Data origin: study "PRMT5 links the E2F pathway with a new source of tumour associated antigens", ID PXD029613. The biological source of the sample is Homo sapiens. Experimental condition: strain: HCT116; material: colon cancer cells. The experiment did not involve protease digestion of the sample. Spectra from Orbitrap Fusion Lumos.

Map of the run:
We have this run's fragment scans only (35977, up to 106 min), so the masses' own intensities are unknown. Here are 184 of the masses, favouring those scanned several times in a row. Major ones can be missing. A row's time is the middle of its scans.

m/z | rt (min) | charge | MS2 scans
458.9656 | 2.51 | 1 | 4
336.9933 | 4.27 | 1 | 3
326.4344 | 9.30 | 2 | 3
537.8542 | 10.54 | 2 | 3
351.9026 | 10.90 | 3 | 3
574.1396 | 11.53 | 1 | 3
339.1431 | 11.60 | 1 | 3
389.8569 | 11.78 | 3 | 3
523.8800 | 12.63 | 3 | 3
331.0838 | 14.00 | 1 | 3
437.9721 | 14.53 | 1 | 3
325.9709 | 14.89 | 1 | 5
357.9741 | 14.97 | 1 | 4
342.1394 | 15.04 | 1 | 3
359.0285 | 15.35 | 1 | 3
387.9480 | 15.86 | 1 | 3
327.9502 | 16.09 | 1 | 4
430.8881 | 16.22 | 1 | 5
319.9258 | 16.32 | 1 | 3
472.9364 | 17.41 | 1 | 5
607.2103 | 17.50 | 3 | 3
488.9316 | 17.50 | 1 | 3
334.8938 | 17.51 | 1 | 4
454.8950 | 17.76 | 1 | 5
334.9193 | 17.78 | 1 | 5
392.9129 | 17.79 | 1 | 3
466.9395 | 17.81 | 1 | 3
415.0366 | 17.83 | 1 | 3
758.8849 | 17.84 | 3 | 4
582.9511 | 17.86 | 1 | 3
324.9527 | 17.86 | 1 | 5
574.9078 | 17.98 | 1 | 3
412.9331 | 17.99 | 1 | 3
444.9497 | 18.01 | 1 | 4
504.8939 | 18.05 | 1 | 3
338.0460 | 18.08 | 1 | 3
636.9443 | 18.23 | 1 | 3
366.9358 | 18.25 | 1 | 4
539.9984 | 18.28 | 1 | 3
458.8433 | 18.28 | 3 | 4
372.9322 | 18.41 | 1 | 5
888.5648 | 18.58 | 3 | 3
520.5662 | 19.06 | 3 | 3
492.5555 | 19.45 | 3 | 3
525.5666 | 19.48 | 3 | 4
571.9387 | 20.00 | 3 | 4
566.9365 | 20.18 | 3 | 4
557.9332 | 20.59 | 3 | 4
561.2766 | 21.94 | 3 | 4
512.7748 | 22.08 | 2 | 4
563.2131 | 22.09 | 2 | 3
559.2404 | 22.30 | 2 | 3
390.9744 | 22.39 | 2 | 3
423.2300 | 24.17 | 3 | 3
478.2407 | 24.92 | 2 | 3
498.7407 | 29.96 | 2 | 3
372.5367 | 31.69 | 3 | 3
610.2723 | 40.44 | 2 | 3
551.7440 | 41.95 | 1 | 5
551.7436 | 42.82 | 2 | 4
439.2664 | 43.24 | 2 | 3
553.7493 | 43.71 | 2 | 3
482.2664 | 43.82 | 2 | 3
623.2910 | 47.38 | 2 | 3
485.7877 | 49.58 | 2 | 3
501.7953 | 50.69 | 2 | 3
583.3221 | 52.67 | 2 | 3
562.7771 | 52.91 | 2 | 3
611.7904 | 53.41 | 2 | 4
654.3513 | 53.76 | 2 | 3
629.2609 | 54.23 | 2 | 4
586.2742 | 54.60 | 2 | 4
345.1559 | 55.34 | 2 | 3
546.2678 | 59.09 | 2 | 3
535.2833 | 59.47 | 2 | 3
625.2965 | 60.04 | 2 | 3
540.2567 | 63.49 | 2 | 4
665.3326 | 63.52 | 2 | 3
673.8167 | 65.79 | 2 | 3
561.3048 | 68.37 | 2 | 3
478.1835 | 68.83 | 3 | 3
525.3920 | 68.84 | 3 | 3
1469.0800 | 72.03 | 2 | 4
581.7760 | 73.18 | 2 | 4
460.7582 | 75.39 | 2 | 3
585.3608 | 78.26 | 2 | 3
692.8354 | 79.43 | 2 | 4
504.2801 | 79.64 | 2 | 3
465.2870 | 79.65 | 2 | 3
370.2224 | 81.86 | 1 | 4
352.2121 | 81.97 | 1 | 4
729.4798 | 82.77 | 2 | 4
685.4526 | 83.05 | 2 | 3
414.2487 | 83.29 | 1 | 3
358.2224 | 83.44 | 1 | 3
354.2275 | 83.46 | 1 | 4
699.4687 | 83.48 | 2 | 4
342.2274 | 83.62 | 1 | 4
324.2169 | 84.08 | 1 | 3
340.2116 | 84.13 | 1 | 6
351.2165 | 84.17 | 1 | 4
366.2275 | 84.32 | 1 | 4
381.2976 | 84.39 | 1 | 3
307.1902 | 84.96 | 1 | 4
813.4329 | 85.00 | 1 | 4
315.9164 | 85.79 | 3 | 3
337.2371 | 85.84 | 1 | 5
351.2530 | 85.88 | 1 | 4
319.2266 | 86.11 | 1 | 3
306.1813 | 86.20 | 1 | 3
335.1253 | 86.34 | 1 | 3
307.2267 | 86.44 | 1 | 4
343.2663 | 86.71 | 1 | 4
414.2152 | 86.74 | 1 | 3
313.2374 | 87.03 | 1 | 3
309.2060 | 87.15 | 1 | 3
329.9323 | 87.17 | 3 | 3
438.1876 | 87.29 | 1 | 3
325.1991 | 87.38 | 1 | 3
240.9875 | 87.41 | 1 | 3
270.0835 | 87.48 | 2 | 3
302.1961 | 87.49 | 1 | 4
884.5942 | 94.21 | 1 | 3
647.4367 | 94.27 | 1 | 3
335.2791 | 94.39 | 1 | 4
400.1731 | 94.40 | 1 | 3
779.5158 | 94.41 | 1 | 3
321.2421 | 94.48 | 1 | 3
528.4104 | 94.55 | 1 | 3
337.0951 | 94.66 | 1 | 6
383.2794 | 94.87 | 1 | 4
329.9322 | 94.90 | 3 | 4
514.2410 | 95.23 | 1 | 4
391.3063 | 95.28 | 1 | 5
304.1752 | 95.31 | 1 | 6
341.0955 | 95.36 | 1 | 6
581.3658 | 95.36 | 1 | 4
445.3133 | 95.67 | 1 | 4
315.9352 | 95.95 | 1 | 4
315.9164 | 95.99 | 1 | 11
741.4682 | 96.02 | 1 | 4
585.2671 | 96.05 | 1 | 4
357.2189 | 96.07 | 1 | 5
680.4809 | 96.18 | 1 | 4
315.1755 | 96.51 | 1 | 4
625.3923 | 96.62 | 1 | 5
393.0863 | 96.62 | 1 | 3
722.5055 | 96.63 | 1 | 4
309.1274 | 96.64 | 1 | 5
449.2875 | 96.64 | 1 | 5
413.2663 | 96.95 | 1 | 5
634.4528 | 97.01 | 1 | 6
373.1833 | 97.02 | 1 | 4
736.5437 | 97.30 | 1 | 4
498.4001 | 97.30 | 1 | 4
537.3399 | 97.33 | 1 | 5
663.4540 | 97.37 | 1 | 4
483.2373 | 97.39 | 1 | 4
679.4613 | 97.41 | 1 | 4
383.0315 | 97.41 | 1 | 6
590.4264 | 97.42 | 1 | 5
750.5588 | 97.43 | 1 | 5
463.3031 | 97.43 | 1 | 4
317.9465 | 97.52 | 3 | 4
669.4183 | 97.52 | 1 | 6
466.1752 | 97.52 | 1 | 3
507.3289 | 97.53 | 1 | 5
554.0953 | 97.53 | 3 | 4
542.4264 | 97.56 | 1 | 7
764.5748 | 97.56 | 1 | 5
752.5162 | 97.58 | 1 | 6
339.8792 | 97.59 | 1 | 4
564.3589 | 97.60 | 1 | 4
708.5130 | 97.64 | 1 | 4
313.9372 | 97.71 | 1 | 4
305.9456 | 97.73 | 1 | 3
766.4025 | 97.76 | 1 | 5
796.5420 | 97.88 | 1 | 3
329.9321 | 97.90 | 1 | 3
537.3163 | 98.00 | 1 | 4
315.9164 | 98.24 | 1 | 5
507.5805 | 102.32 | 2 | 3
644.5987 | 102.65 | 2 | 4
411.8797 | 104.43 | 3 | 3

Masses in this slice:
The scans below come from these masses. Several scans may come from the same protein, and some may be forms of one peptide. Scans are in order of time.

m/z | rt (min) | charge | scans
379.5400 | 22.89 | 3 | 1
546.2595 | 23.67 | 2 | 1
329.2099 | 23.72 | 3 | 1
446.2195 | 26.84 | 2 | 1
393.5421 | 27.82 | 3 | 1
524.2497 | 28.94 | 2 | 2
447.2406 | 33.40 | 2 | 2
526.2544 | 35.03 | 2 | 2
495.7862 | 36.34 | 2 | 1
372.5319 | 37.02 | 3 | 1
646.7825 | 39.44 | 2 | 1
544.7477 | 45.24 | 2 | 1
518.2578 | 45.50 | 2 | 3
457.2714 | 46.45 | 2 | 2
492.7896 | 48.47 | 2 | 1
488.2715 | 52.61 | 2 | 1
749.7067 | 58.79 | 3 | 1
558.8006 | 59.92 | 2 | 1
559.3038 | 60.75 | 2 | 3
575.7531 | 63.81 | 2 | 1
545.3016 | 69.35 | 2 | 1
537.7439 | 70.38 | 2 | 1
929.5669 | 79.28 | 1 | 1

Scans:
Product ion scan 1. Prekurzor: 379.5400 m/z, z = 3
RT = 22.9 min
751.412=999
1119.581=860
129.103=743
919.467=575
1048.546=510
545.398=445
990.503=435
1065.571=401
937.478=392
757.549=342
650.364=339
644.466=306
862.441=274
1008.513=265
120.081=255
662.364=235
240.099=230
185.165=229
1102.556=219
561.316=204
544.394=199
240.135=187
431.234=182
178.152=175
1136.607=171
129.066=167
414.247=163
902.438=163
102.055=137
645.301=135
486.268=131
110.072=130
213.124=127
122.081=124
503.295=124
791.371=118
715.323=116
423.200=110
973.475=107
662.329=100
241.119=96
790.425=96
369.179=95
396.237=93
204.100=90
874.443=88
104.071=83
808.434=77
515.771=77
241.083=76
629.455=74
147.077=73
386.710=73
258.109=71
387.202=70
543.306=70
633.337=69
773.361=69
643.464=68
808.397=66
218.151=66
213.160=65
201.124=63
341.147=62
Explained peaks: 218.151 (y2), 503.295 (y4), 650.364 (y5), 751.412 (y6), 1008.513 (y8), 790.425 (b6), 919.467 (b7), 201.124 (y2-NH3), 486.268 (y4-NH3), 633.337 (y5-NH3), 862.441 (y7-NH3), 431.234 (y7-H2O^2), 990.503 (y8-H2O), 240.135 (b2-H2O), 241.119 (b2-NH3), 369.179 (b3-NH3), 386.710 (b6-H2O^2), 387.202 (b6-NH3^2), 902.438 (b7-NH3), 515.771 (b8-NH3^2), 1136.607 (precursor), 396.237 (int(REK-H2O)), 414.247 (int(REK)), 561.316 (int(FREK)), 102.055 (Imm-E), 120.081 (Imm-F)
Candidate peptides:
1. KEQTFREKA, 99%
Protein: 2-hydroxyacyl-CoA lyase 2 (ILVBL, A1L0T0)

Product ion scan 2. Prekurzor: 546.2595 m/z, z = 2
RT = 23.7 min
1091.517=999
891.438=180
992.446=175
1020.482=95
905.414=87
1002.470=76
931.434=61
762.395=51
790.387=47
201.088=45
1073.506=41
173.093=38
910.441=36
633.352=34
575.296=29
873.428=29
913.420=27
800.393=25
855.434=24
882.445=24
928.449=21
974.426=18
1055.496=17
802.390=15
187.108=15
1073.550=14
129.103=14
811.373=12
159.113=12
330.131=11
Explained peaks: 575.296 (y5), 790.387 (y7), 905.414 (y8), 992.446 (y9), 187.108 (b2), 910.441 (b9), 159.113 (a2), 882.445 (a9), 1091.517 (precursor)
Candidate peptides:
1. VSDSQGKAHY, 99%
Protein: Oxysterol-binding protein 2 (OSBP2, Q969R2)

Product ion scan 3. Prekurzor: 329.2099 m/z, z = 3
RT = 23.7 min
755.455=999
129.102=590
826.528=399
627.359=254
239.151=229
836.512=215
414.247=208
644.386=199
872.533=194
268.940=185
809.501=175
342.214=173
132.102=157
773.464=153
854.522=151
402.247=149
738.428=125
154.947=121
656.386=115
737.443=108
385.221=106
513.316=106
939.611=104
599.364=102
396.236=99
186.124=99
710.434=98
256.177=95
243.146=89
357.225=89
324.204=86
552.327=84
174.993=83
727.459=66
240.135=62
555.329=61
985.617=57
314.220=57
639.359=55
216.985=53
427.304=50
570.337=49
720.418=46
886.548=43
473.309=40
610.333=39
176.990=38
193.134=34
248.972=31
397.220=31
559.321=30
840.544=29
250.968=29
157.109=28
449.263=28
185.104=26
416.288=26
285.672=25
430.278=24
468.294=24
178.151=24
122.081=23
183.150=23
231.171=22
Explained peaks: 132.102 (y1), 231.171 (y2), 416.288 (y4), 473.309 (y5), 886.548 (y8), 256.177 (b2), 385.221 (b3), 513.316 (b4), 570.337 (b5), 285.672 (b5^2), 627.359 (b6), 755.455 (b7), 854.522 (b8), 239.151 (b2-NH3), 552.327 (b5-H2O), 610.333 (b6-NH3), 737.443 (b7-H2O), 738.428 (b7-NH3), 836.512 (b8-H2O), 357.225 (a3), 599.364 (a6), 727.459 (a7), 826.528 (a8), 985.617 (precursor), 186.124 (int(KG)), 243.146 (int(KGG)), 342.214 (int(GGKV)), 396.236 (int(REK-H2O)), 414.247 (int(REK))
Candidate peptides:
1. VREKGGKVL, 99%
Protein: Dual specificity protein phosphatase 5 (DUSP5, Q16690)

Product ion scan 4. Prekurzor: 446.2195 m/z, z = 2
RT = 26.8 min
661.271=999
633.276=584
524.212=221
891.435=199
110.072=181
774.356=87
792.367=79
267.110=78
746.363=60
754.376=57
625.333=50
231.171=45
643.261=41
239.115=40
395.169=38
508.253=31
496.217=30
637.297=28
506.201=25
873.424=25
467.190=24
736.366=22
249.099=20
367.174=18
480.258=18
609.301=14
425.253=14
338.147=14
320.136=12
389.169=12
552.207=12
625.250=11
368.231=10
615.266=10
Explained peaks: 231.171 (y2), 368.231 (y3), 425.253 (y4), 625.333 (y6), 754.376 (y7), 267.110 (b2), 338.147 (b3), 467.190 (b4), 524.212 (b5), 661.271 (b6), 774.356 (b7), 736.366 (y7-H2O), 249.099 (b2-H2O), 320.136 (b3-H2O), 506.201 (b5-H2O), 643.261 (b6-H2O), 239.115 (a2), 496.217 (a5), 633.276 (a6), 746.363 (a7), 891.435 (precursor), 395.169 (int(AEGH)), 110.072 (Imm-H)
Candidate peptides:
1. HEAEGHIV, 99%
Protein: Small nuclear ribonucleoprotein Sm D3 (SNRPD3, P62318)

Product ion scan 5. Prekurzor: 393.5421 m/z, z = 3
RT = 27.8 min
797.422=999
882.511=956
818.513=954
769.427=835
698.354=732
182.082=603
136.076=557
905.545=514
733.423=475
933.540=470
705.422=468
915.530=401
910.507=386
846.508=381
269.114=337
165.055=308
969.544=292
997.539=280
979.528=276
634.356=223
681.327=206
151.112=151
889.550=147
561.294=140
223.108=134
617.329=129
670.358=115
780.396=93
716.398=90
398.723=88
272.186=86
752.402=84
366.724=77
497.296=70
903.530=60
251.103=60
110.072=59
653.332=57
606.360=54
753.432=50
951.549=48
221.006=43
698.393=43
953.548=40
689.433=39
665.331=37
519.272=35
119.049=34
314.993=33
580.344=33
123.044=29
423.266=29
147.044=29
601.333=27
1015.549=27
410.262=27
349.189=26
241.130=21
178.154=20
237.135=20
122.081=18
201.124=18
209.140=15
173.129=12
Explained peaks: 182.082 (y1), 269.114 (y2), 561.294 (b4), 698.354 (b5), 797.422 (b6), 910.507 (b7), 997.539 (b8), 251.103 (y2-H2O), 241.130 (b2-NH3), 497.296 (b4-CH4SO), 634.356 (b5-CH4SO), 681.327 (b5-NH3), 733.423 (b6-CH4SO), 780.396 (b6-NH3), 846.508 (b7-CH4SO), 933.540 (b8-CH4SO), 979.528 (b8-H2O), 670.358 (a5), 769.427 (a6), 882.511 (a7), 969.544 (a8), 110.072 (Imm-H), 136.076 (Imm-Y)
Candidate peptides:
1. TRM[+15.9949]RHVISY, 99%
Protein: Cytochrome b-c1 complex subunit 8 (UQCRQ, O14949)

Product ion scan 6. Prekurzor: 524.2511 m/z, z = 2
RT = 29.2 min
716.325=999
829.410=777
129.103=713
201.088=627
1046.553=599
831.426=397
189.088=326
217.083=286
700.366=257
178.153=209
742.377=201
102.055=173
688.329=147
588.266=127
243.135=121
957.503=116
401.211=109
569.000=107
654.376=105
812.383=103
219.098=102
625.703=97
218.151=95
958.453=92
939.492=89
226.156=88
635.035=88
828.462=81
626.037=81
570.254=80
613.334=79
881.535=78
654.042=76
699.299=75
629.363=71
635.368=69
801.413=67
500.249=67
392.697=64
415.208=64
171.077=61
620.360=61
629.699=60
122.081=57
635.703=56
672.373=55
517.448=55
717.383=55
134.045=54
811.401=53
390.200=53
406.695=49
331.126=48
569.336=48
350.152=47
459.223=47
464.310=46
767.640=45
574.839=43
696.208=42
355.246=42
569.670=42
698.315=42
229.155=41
Explained peaks: 219.098 (y2), 717.383 (y6), 831.426 (y7), 217.083 (b2), 331.126 (b3), 459.223 (b4), 588.266 (b5), 716.325 (b6), 829.410 (b7), 415.208 (b7^2), 958.453 (b8), 201.088 (y2-H2O), 570.254 (b5-H2O), 698.315 (b6-H2O), 699.299 (b6-NH3), 350.152 (b6-NH3^2), 811.401 (b7-H2O), 812.383 (b7-NH3), 406.695 (b7-NH3^2), 189.088 (a2), 688.329 (a6), 801.413 (a7), 243.135 (int(LE)), 500.249 (int(NKEQ)), 102.055 (Imm-E)
Candidate peptides:
1. SENKEQLEA, 99%
Protein: Squalene monooxygenase (SQLE, Q14534)

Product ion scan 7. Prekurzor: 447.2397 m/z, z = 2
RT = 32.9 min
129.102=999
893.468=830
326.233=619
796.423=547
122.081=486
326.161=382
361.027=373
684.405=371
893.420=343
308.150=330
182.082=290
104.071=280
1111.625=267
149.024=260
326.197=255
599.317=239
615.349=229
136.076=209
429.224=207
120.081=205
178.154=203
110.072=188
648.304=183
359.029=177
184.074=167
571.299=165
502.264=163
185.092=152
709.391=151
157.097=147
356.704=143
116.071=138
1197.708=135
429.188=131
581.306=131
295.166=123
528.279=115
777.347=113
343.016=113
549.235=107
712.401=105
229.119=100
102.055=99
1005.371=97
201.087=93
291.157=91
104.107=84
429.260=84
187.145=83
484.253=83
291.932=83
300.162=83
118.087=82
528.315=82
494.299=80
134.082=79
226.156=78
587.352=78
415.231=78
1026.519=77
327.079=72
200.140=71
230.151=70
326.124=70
Explained peaks: 182.082 (y1), 295.166 (y2), 494.299 (y4), 709.391 (y6), 796.423 (y7), 185.092 (b2), 528.279 (b5), 599.317 (b6), 300.162 (b6^2), 712.401 (b7), 356.704 (b7^2), 581.306 (b6-H2O), 291.157 (b6-H2O^2), 157.097 (a2), 684.405 (a7), 415.231 (int(NTKA)), 136.076 (Imm-Y)
Candidate peptides:
1. PSNTKALY, 99%
Protein: Peptidyl-prolyl cis-trans isomerase D (PPID, Q08752)

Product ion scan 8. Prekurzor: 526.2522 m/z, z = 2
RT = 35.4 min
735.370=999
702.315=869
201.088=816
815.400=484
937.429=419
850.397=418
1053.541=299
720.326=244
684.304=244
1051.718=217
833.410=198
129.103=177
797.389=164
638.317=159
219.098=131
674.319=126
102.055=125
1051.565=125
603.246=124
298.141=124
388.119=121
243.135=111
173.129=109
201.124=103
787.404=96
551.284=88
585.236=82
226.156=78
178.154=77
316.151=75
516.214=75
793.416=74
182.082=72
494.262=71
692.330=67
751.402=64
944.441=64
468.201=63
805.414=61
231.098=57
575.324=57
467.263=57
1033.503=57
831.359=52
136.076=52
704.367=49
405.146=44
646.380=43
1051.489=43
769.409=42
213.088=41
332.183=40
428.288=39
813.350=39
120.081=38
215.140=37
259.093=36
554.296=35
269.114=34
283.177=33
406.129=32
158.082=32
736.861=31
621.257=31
Explained peaks: 219.098 (y2), 332.183 (y3), 646.380 (y6), 793.416 (y7), 259.093 (b2), 406.129 (b3), 621.257 (b5), 720.326 (b6), 833.410 (b7), 201.088 (y2-H2O), 388.119 (b3-H2O), 516.214 (b4-H2O), 603.246 (b5-H2O), 702.315 (b6-H2O), 769.409 (b7-CH4SO), 815.400 (b7-H2O), 944.441 (b8-H2O), 102.055 (a1), 231.098 (a2), 692.330 (a6), 805.414 (a7), 428.288 (int(KSVI))
Candidate peptides:
1. EEM[+15.9949]KSVIEA, 99%
Protein: Ribosome-recycling factor, mitochondrial (MRRF, Q96E11)

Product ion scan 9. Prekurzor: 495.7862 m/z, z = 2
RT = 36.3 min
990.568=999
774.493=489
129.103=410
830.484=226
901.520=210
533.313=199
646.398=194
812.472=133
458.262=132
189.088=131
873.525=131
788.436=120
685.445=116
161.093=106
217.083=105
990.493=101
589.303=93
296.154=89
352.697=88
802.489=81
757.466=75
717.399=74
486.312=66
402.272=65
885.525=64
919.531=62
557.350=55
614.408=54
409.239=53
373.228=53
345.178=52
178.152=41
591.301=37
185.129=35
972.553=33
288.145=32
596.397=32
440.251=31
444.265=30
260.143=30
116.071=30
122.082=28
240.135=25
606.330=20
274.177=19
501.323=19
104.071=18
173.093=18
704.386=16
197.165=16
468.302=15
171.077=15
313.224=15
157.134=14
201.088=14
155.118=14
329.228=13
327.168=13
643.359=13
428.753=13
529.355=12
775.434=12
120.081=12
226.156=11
Explained peaks: 161.093 (y2), 274.177 (y3), 402.272 (y4), 533.313 (y5), 646.398 (y6), 774.493 (y7), 217.083 (b2), 345.178 (b3), 458.262 (b4), 589.303 (b5), 717.399 (b6), 830.484 (b7), 901.520 (b8), 757.466 (y7-NH3), 885.525 (y8-H2O), 327.168 (b3-H2O), 440.251 (b4-H2O), 812.472 (b7-H2O), 189.088 (a2), 802.489 (a7), 873.525 (a8), 990.568 (precursor), 157.134 (int(LA-CO)), 185.129 (int(LA)), 260.143 (int(MK)), 313.224 (int(KLA)), 373.228 (int(KIM)), 444.265 (int(MKLA)), 486.312 (int(IMKL)), 501.323 (int(KIMK))
Candidate peptides:
1. SEKIMKLAA, 99%
Protein: 60S ribosome subunit biogenesis protein NIP7 homolog (NIP7, Q9Y221)

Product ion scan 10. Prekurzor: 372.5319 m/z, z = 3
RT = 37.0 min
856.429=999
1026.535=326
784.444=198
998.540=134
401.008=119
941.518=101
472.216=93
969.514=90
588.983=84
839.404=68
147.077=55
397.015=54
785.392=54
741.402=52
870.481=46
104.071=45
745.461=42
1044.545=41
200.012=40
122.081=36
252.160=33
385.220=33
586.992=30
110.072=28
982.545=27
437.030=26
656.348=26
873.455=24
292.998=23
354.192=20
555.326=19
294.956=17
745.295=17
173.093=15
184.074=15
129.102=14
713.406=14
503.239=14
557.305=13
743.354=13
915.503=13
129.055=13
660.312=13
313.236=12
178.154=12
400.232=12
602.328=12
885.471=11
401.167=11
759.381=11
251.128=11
Explained peaks: 147.077 (y2), 915.503 (y8), 1044.545 (y9), 472.216 (b4), 741.402 (b6), 856.429 (b7), 969.514 (b8), 1026.535 (b9), 839.404 (b7-NH3), 173.093 (a2), 713.406 (a6), 941.518 (a8), 998.540 (a9), 385.220 (int(RDL))
Candidate peptides:
1. AERDLRDIGA, 95%
Protein: Protein strawberry notch homolog 1 (SBNO1, A3KN83)

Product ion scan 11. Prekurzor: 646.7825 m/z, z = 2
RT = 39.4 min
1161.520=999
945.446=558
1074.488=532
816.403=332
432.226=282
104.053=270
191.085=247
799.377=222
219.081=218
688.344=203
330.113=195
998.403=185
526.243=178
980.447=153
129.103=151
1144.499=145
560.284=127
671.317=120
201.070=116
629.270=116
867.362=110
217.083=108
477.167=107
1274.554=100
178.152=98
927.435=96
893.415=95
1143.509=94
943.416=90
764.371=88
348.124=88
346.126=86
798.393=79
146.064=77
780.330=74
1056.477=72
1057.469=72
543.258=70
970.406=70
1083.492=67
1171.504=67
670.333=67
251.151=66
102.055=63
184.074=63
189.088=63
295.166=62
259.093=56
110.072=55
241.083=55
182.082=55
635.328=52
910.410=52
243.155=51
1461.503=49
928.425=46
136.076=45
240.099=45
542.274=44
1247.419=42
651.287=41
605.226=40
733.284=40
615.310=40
Explained peaks: 182.082 (y1), 295.166 (y2), 432.226 (y3), 560.284 (y4), 688.344 (y5), 816.403 (y6), 945.446 (y7), 1074.488 (y8), 1161.520 (y9), 219.081 (b2), 348.124 (b3), 477.167 (b4), 605.226 (b5), 733.284 (b6), 998.403 (b8), 542.274 (y4-H2O), 543.258 (y4-NH3), 671.317 (y5-NH3), 799.377 (y6-NH3), 927.435 (y7-H2O), 928.425 (y7-NH3), 1056.477 (y8-H2O), 1057.469 (y8-NH3), 1143.509 (y9-H2O), 1144.499 (y9-NH3), 201.070 (b2-H2O), 330.113 (b3-H2O), 191.085 (a2), 970.406 (a8), 189.088 (int(SE-CO)), 217.083 (int(SE)), 241.083 (int(EE-H2O)), 251.151 (int(HL)), 259.093 (int(EE)), 346.126 (int(SEE)), 102.055 (Imm-E), 104.053 (Imm-M), 110.072 (Imm-H), 136.076 (Imm-Y)
Candidate peptides:
1. MSEEQQQHLY, 99%
Protein: A-kinase anchor protein 6 (AKAP6, Q13023)

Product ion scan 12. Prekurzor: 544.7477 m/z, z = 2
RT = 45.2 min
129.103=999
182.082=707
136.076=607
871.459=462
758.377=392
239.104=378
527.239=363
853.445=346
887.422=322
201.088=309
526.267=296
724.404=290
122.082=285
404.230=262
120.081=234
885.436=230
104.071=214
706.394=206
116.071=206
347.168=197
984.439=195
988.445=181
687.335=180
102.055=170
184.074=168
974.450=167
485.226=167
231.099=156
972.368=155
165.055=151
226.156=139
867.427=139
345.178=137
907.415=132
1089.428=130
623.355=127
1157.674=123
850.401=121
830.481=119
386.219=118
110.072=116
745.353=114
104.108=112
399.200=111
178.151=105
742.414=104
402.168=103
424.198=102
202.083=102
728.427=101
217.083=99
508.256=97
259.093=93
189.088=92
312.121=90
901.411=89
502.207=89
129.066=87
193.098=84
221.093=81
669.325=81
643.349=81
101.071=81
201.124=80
Explained peaks: 182.082 (y1), 239.104 (y2), 402.168 (y3), 643.349 (y5), 758.377 (y6), 887.422 (y7), 974.450 (y8), 202.083 (b2), 687.335 (b6), 850.401 (b7), 907.415 (b8), 221.093 (y2-H2O), 184.074 (b2-H2O), 669.325 (b6-H2O), 102.055 (Imm-E), 136.076 (Imm-Y)
Candidate peptides:
1. NSEDKIYGY, 99%
Protein: Tetratricopeptide repeat protein 14 (TTC14, Q96N46)

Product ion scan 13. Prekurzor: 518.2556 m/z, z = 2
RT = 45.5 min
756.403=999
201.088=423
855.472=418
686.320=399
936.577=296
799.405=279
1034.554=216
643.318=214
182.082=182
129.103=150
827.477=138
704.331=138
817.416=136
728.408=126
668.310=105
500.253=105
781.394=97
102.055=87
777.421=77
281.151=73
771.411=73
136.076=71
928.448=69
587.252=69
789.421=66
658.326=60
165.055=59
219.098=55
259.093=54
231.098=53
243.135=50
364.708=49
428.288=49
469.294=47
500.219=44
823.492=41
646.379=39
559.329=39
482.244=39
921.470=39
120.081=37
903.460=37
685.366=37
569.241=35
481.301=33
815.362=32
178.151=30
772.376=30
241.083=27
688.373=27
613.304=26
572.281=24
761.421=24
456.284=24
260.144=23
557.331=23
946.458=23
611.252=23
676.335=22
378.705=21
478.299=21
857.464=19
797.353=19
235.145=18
Against scan 8, this peptide measures about 15.99 Da lighter. Shared peaks include that scan's b2, y2 and y6. Shifted by that mass: that scan's b6 to 704.331, b7 to 817.416, y7 to 777.421.
Explained peaks: 219.098 (y2), 646.379 (y6), 777.421 (y7), 259.093 (b2), 704.331 (b6), 817.416 (b7), 946.458 (b8), 201.088 (y2-H2O), 241.083 (b2-H2O), 500.219 (b4-H2O), 587.252 (b5-H2O), 686.320 (b6-H2O), 799.405 (b7-H2O), 928.448 (b8-H2O), 102.055 (a1), 231.098 (a2), 676.335 (a6), 789.421 (a7), 428.288 (int(KSVI))
Candidate peptides:
1. EEMKSVIEA, 99%
Protein: Ribosome-recycling factor, mitochondrial (MRRF, Q96E11)

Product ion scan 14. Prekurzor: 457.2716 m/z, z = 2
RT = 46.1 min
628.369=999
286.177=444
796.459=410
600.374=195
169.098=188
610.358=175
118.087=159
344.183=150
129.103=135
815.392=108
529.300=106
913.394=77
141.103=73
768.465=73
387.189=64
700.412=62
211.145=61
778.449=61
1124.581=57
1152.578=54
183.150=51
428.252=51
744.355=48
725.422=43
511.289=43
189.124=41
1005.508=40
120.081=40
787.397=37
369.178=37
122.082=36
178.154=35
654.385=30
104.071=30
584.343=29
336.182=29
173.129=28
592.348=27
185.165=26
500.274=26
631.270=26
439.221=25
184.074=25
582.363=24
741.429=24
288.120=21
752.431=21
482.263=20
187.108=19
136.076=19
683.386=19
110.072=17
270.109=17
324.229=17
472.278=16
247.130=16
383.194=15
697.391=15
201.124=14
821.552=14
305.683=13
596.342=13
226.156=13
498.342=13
Explained peaks: 118.087 (y1), 189.124 (y2), 286.177 (y3), 428.252 (b4), 529.300 (b5), 628.369 (b6), 725.422 (b7), 796.459 (b8), 511.289 (b5-H2O), 610.358 (b6-H2O), 305.683 (b6-H2O^2), 778.449 (b8-H2O), 600.374 (a6), 768.465 (a8), 141.103 (int(PA-CO)), 169.098 (int(PA)), 173.129 (int(TV-CO)), 201.124 (int(TV)), 270.109 (int(GET-H2O)), 288.120 (int(GET)), 387.189 (int(GETV))
Candidate peptides:
1. KLGETVPAV, 99%
Protein: ADP-ribosylation factor-like protein 17 (ARL17A, Q8IVW1)

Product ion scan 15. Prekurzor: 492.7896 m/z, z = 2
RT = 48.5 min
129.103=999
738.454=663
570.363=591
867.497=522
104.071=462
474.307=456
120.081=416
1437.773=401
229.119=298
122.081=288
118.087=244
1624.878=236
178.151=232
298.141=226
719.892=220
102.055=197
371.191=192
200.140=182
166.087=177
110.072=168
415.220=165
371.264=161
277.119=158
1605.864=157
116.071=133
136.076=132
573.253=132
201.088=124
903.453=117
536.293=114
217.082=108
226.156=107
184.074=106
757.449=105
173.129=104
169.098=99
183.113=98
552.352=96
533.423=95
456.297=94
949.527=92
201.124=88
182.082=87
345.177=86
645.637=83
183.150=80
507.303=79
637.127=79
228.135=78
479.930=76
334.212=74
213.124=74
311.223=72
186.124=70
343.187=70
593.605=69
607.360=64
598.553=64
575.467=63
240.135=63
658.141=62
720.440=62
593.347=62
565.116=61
Explained peaks: 118.087 (y1), 415.220 (y4), 570.363 (b5), 334.212 (b6^2), 738.454 (b7), 867.497 (b8), 229.119 (y2-H2O), 552.352 (b5-H2O), 720.440 (b7-H2O), 298.141 (int(PAE)), 102.055 (Imm-E)
Candidate peptides:
1. KLQSLPAEV, 99%
Protein: Leucine-rich repeat protein SHOC-2 (SHOC2, Q9UQ13)

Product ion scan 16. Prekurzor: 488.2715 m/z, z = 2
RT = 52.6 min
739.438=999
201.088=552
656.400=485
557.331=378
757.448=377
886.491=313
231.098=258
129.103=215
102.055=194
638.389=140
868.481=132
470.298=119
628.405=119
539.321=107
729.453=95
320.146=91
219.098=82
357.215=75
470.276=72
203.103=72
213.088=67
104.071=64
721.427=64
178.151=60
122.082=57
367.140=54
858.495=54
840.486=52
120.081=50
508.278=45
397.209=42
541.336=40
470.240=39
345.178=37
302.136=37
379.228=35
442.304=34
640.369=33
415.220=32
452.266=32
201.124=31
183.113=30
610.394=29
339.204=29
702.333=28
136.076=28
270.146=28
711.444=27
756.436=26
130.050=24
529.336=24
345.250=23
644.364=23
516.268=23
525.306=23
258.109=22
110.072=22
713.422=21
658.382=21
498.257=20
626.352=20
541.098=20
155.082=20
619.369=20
Explained peaks: 219.098 (y2), 320.146 (y3), 357.215 (b3), 470.298 (b4), 557.331 (b5), 656.400 (b6), 757.448 (b7), 379.228 (b7^2), 886.491 (b8), 201.088 (y2-H2O), 302.136 (y3-H2O), 339.204 (b3-H2O), 539.321 (b5-H2O), 638.389 (b6-H2O), 739.438 (b7-H2O), 868.481 (b8-H2O), 442.304 (a4), 529.336 (a5), 628.405 (a6), 729.453 (a7), 858.495 (a8), 183.113 (int(LS-H2O)), 201.124 (int(LS)), 203.103 (int(TE-CO)), 213.088 (int(TE-H2O)), 231.098 (int(TE)), 415.220 (int(DLSV)), 102.055 (Imm-E)
Candidate peptides:
1. KLDLSVTEA, 99%
Protein: Trifunctional purine biosynthetic protein adenosine-3 (GART, P22102)

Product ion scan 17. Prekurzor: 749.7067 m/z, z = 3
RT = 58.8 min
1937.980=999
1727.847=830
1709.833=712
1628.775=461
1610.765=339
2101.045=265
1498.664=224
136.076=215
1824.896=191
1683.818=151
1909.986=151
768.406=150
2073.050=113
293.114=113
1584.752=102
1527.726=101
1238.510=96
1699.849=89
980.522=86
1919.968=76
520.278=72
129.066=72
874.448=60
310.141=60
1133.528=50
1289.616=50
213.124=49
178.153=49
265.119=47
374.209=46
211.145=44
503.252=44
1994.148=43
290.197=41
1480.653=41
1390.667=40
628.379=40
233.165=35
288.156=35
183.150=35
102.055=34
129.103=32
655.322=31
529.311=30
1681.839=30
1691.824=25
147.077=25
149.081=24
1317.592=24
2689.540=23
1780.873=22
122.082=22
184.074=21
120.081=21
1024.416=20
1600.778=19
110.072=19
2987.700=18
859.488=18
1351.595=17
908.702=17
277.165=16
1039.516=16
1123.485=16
Explained peaks: 147.077 (y1), 310.141 (y2), 520.278 (y4), 529.311 (b5), 628.379 (b6), 874.448 (b8), 1133.528 (b11), 1289.616 (b13), 1390.667 (b14), 1527.726 (b15), 1628.775 (b16), 1727.847 (b17), 1824.896 (b18), 1937.980 (b19), 2101.045 (b20), 129.066 (y1-H2O), 1610.765 (b16-H2O), 1709.833 (b17-H2O), 1919.968 (b19-H2O), 1600.778 (a16), 1699.849 (a17), 1909.986 (a19), 2073.050 (a20), 183.150 (int(PI-CO)), 211.145 (int(PI)), 374.209 (int(PIY)), 102.055 (Imm-E), 110.072 (Imm-H), 136.076 (Imm-Y)
Candidate peptides:
1. RTTGIVMDSGDGVTHTVPIYE-[-0.9840], 99%
Protein: Actin, cytoplasmic 1 (ACTB, P60709) (or a close relative)

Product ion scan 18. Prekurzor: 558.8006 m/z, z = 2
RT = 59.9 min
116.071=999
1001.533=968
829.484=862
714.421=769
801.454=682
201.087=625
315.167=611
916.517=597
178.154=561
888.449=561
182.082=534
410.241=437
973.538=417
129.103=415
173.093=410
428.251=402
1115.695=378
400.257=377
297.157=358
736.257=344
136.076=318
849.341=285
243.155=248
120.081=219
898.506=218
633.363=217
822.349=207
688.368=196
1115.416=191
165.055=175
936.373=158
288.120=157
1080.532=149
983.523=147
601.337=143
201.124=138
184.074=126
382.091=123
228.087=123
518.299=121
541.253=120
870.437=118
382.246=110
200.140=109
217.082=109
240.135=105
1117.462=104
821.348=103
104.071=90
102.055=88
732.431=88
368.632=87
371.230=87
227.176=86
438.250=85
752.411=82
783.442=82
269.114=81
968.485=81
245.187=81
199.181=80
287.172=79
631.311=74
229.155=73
Explained peaks: 116.071 (y1), 229.155 (y2), 633.363 (y5), 732.431 (y6), 829.484 (y7), 916.517 (y8), 201.087 (b2), 288.120 (b3), 631.311 (b6), 888.449 (b8), 1001.533 (b9), 714.421 (y6-H2O), 898.506 (y8-H2O), 870.437 (b8-H2O), 983.523 (b9-H2O), 173.093 (a2), 973.538 (a9), 217.082 (int(ES)), 371.230 (int(KEL)), 518.299 (int(FKEL)), 601.337 (int(PVFKE)), 102.055 (Imm-E), 120.081 (Imm-F)
Candidate peptides:
1. AESPVFKELP, 99%
Protein: Sodium-dependent phosphate transporter 2 (SLC20A2, Q08357)

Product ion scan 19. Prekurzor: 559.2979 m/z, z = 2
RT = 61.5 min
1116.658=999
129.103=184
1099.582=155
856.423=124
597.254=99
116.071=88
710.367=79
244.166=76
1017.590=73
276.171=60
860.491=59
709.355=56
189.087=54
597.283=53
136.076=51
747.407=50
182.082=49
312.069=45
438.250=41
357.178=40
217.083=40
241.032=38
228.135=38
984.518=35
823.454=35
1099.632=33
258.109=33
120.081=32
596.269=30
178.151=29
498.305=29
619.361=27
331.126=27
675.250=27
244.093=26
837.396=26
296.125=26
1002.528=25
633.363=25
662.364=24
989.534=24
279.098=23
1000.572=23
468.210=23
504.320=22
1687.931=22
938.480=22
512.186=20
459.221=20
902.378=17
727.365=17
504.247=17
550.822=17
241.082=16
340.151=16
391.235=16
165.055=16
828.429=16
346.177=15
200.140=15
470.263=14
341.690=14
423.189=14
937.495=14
Explained peaks: 116.071 (y1), 244.166 (y2), 391.235 (y3), 504.320 (y4), 633.363 (y5), 747.407 (y6), 860.491 (y7), 989.534 (y8), 258.109 (b2), 727.365 (b6), 1002.528 (b8), 241.082 (b2-NH3), 468.210 (b4-NH3), 596.269 (b5-H2O), 597.254 (b5-NH3), 709.355 (b6-H2O), 856.423 (b7-H2O), 984.518 (b8-H2O), 357.178 (int(ELN)), 470.263 (int(LNEL)), 504.247 (int(NELF)), 120.081 (Imm-F)
Candidate peptides:
1. QELNELFKP, 99%
Protein: Zinc finger CCCH domain-containing protein 15 (ZC3H15, Q8WU90)

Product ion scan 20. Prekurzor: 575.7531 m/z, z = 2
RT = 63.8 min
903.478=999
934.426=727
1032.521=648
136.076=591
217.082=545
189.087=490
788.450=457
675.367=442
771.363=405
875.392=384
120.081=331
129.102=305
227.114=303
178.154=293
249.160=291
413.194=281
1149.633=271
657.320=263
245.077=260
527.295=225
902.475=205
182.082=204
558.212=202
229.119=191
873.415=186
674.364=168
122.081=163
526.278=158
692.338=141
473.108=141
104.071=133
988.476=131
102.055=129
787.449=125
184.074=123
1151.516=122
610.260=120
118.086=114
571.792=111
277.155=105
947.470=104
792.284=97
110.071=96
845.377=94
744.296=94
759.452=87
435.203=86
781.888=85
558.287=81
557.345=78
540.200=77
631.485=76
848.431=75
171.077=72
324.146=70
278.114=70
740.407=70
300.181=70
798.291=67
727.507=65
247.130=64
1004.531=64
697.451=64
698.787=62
Explained peaks: 227.114 (y2), 413.194 (y3), 526.278 (y4), 657.320 (y5), 771.363 (y6), 934.426 (y7), 217.082 (b2), 189.087 (a2), 102.055 (Imm-E), 110.071 (Imm-H), 136.076 (Imm-Y)
Candidate peptides:
1. SEYNMLWHA, 99%
Protein: Serine/threonine-protein kinase RIO3 (RIOK3, O14730)
Probable second peptide in the scan: RLQEFIDEV [z=2] - 118.086 (y1), 247.130 (y2), 527.295 (b4), 674.364 (b5), 787.449 (b6), 902.475 (b7)

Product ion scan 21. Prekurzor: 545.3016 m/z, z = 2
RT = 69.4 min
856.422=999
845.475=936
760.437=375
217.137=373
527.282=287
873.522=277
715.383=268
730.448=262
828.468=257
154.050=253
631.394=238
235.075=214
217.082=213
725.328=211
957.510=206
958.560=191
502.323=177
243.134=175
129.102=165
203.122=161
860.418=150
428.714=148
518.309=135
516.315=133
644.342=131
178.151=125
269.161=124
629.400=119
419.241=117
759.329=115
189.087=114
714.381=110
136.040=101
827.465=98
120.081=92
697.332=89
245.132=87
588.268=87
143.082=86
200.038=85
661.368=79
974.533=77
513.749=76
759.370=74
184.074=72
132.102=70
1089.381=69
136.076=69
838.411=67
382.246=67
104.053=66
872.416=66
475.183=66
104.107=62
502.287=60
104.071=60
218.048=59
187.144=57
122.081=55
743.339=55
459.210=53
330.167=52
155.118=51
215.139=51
Explained peaks: 419.241 (y3), 518.309 (y4), 631.394 (y5), 760.437 (y6), 873.522 (y7), 217.082 (b2), 330.167 (b3), 459.210 (b4), 974.533 (b8), 957.510 (b8-NH3), 189.087 (a2), 120.081 (Imm-F)
Candidate peptides:
1. SEIELVFRP, 98%
Protein: E3 ubiquitin-protein ligase RING2 (RNF2, Q99496)

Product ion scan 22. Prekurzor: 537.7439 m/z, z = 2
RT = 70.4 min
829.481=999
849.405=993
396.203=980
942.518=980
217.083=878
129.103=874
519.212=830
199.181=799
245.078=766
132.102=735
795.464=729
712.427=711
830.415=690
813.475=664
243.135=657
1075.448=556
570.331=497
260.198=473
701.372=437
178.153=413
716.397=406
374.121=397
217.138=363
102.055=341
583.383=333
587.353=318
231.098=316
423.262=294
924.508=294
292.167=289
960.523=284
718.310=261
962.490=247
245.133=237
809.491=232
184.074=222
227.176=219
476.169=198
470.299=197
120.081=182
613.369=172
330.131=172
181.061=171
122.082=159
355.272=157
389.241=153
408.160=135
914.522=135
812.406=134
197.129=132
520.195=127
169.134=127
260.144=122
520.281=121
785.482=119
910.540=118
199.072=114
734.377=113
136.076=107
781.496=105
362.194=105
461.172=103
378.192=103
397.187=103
Explained peaks: 132.102 (y1), 260.198 (y2), 423.262 (y3), 570.331 (y4), 701.372 (y5), 830.415 (y6), 245.078 (b2), 374.121 (b3), 812.406 (y6-H2O), 217.083 (a2), 408.160 (int(EMF)), 102.055 (Imm-E), 120.081 (Imm-F), 136.076 (Imm-Y)
Candidate peptides:
1. DEEMFYKL, 99%
Protein: Fermitin family homolog 2 (FERMT2, Q96AC1)

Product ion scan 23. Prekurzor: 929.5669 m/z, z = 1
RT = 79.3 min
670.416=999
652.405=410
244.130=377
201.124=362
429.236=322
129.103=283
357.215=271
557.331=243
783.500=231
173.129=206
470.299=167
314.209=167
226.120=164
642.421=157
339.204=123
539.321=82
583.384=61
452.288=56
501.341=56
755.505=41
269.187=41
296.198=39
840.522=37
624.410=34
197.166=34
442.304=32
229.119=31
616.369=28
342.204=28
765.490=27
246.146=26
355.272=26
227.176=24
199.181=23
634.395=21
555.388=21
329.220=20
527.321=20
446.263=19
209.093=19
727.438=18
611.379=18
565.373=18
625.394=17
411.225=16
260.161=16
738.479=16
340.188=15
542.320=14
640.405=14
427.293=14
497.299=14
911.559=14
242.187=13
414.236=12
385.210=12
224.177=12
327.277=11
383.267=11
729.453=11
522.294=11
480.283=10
Explained peaks: 260.161 (y3), 501.341 (y5), 616.369 (y6), 729.453 (y7), 201.124 (b2), 314.209 (b3), 429.236 (b4), 557.331 (b5), 670.416 (b6), 783.500 (b7), 840.522 (b8), 411.225 (b4-H2O), 539.321 (b5-H2O), 652.405 (b6-H2O), 765.490 (b7-H2O), 173.129 (a2), 642.421 (a6), 755.505 (a7), 911.559 (precursor-H2O), 199.181 (int(LL-CO)), 227.176 (int(LL)), 229.119 (int(LD)), 242.187 (int(KI)), 244.130 (int(DK)), 342.204 (int(LLD)), 355.272 (int(KII)), 357.215 (int(LDK)), 470.299 (int(LLDK))
Candidate peptides:
1. SLLDKIIGA, 99%
Protein: Caveolae-associated protein 1 (CAVIN1, Q6NZI2)

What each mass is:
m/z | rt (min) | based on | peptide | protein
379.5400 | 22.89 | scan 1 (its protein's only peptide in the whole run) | KEQTFREKA | ILVBL (rests on one peptide)
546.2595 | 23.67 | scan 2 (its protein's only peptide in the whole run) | VSDSQGKAHY | OSBP2 (rests on one peptide)
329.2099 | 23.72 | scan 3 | VREKGGKVL | DUSP5
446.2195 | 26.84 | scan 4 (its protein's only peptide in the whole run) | HEAEGHIV | SNRPD3 (rests on one peptide)
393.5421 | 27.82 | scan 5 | TRM[+15.9949]RHVISY | UQCRQ
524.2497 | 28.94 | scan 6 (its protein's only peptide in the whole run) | SENKEQLEA | SQLE (rests on one peptide)
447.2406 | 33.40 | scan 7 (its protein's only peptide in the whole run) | PSNTKALY | PPID (rests on one peptide)
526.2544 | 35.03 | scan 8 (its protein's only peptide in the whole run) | EEM[+15.9949]KSVIEA | MRRF (rests on one peptide)
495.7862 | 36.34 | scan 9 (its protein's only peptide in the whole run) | SEKIMKLAA | NIP7 (rests on one peptide)
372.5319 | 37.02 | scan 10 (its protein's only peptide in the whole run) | AERDLRDIGA | SBNO1 (rests on one peptide)
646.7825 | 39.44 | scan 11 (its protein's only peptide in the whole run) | MSEEQQQHLY | AKAP6 (rests on one peptide)
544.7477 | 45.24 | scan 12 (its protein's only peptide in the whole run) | NSEDKIYGY | TTC14 (rests on one peptide)
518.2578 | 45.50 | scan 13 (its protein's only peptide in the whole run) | EEMKSVIEA | MRRF (rests on one peptide)
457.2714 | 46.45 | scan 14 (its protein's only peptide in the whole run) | KLGETVPAV | ARL17A (rests on one peptide)
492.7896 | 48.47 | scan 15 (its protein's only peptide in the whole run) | KLQSLPAEV | SHOC2 (rests on one peptide)
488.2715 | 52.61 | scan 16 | KLDLSVTEA | GART
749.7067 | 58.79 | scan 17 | RTTGIVMDSGDGVTHTVPIYE-[-0.9840] | ACTB (or a close relative)
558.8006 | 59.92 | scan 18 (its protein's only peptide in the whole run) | AESPVFKELP | SLC20A2 (rests on one peptide)
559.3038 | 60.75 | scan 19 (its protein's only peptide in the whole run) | QELNELFKP | ZC3H15 (rests on one peptide)
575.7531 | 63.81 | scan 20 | SEYNMLWHA | RIOK3
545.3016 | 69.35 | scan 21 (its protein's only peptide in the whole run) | SEIELVFRP | RNF2 (rests on one peptide)
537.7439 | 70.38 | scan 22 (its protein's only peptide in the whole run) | DEEMFYKL | FERMT2 (rests on one peptide)
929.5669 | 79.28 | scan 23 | SLLDKIIGA | CAVIN1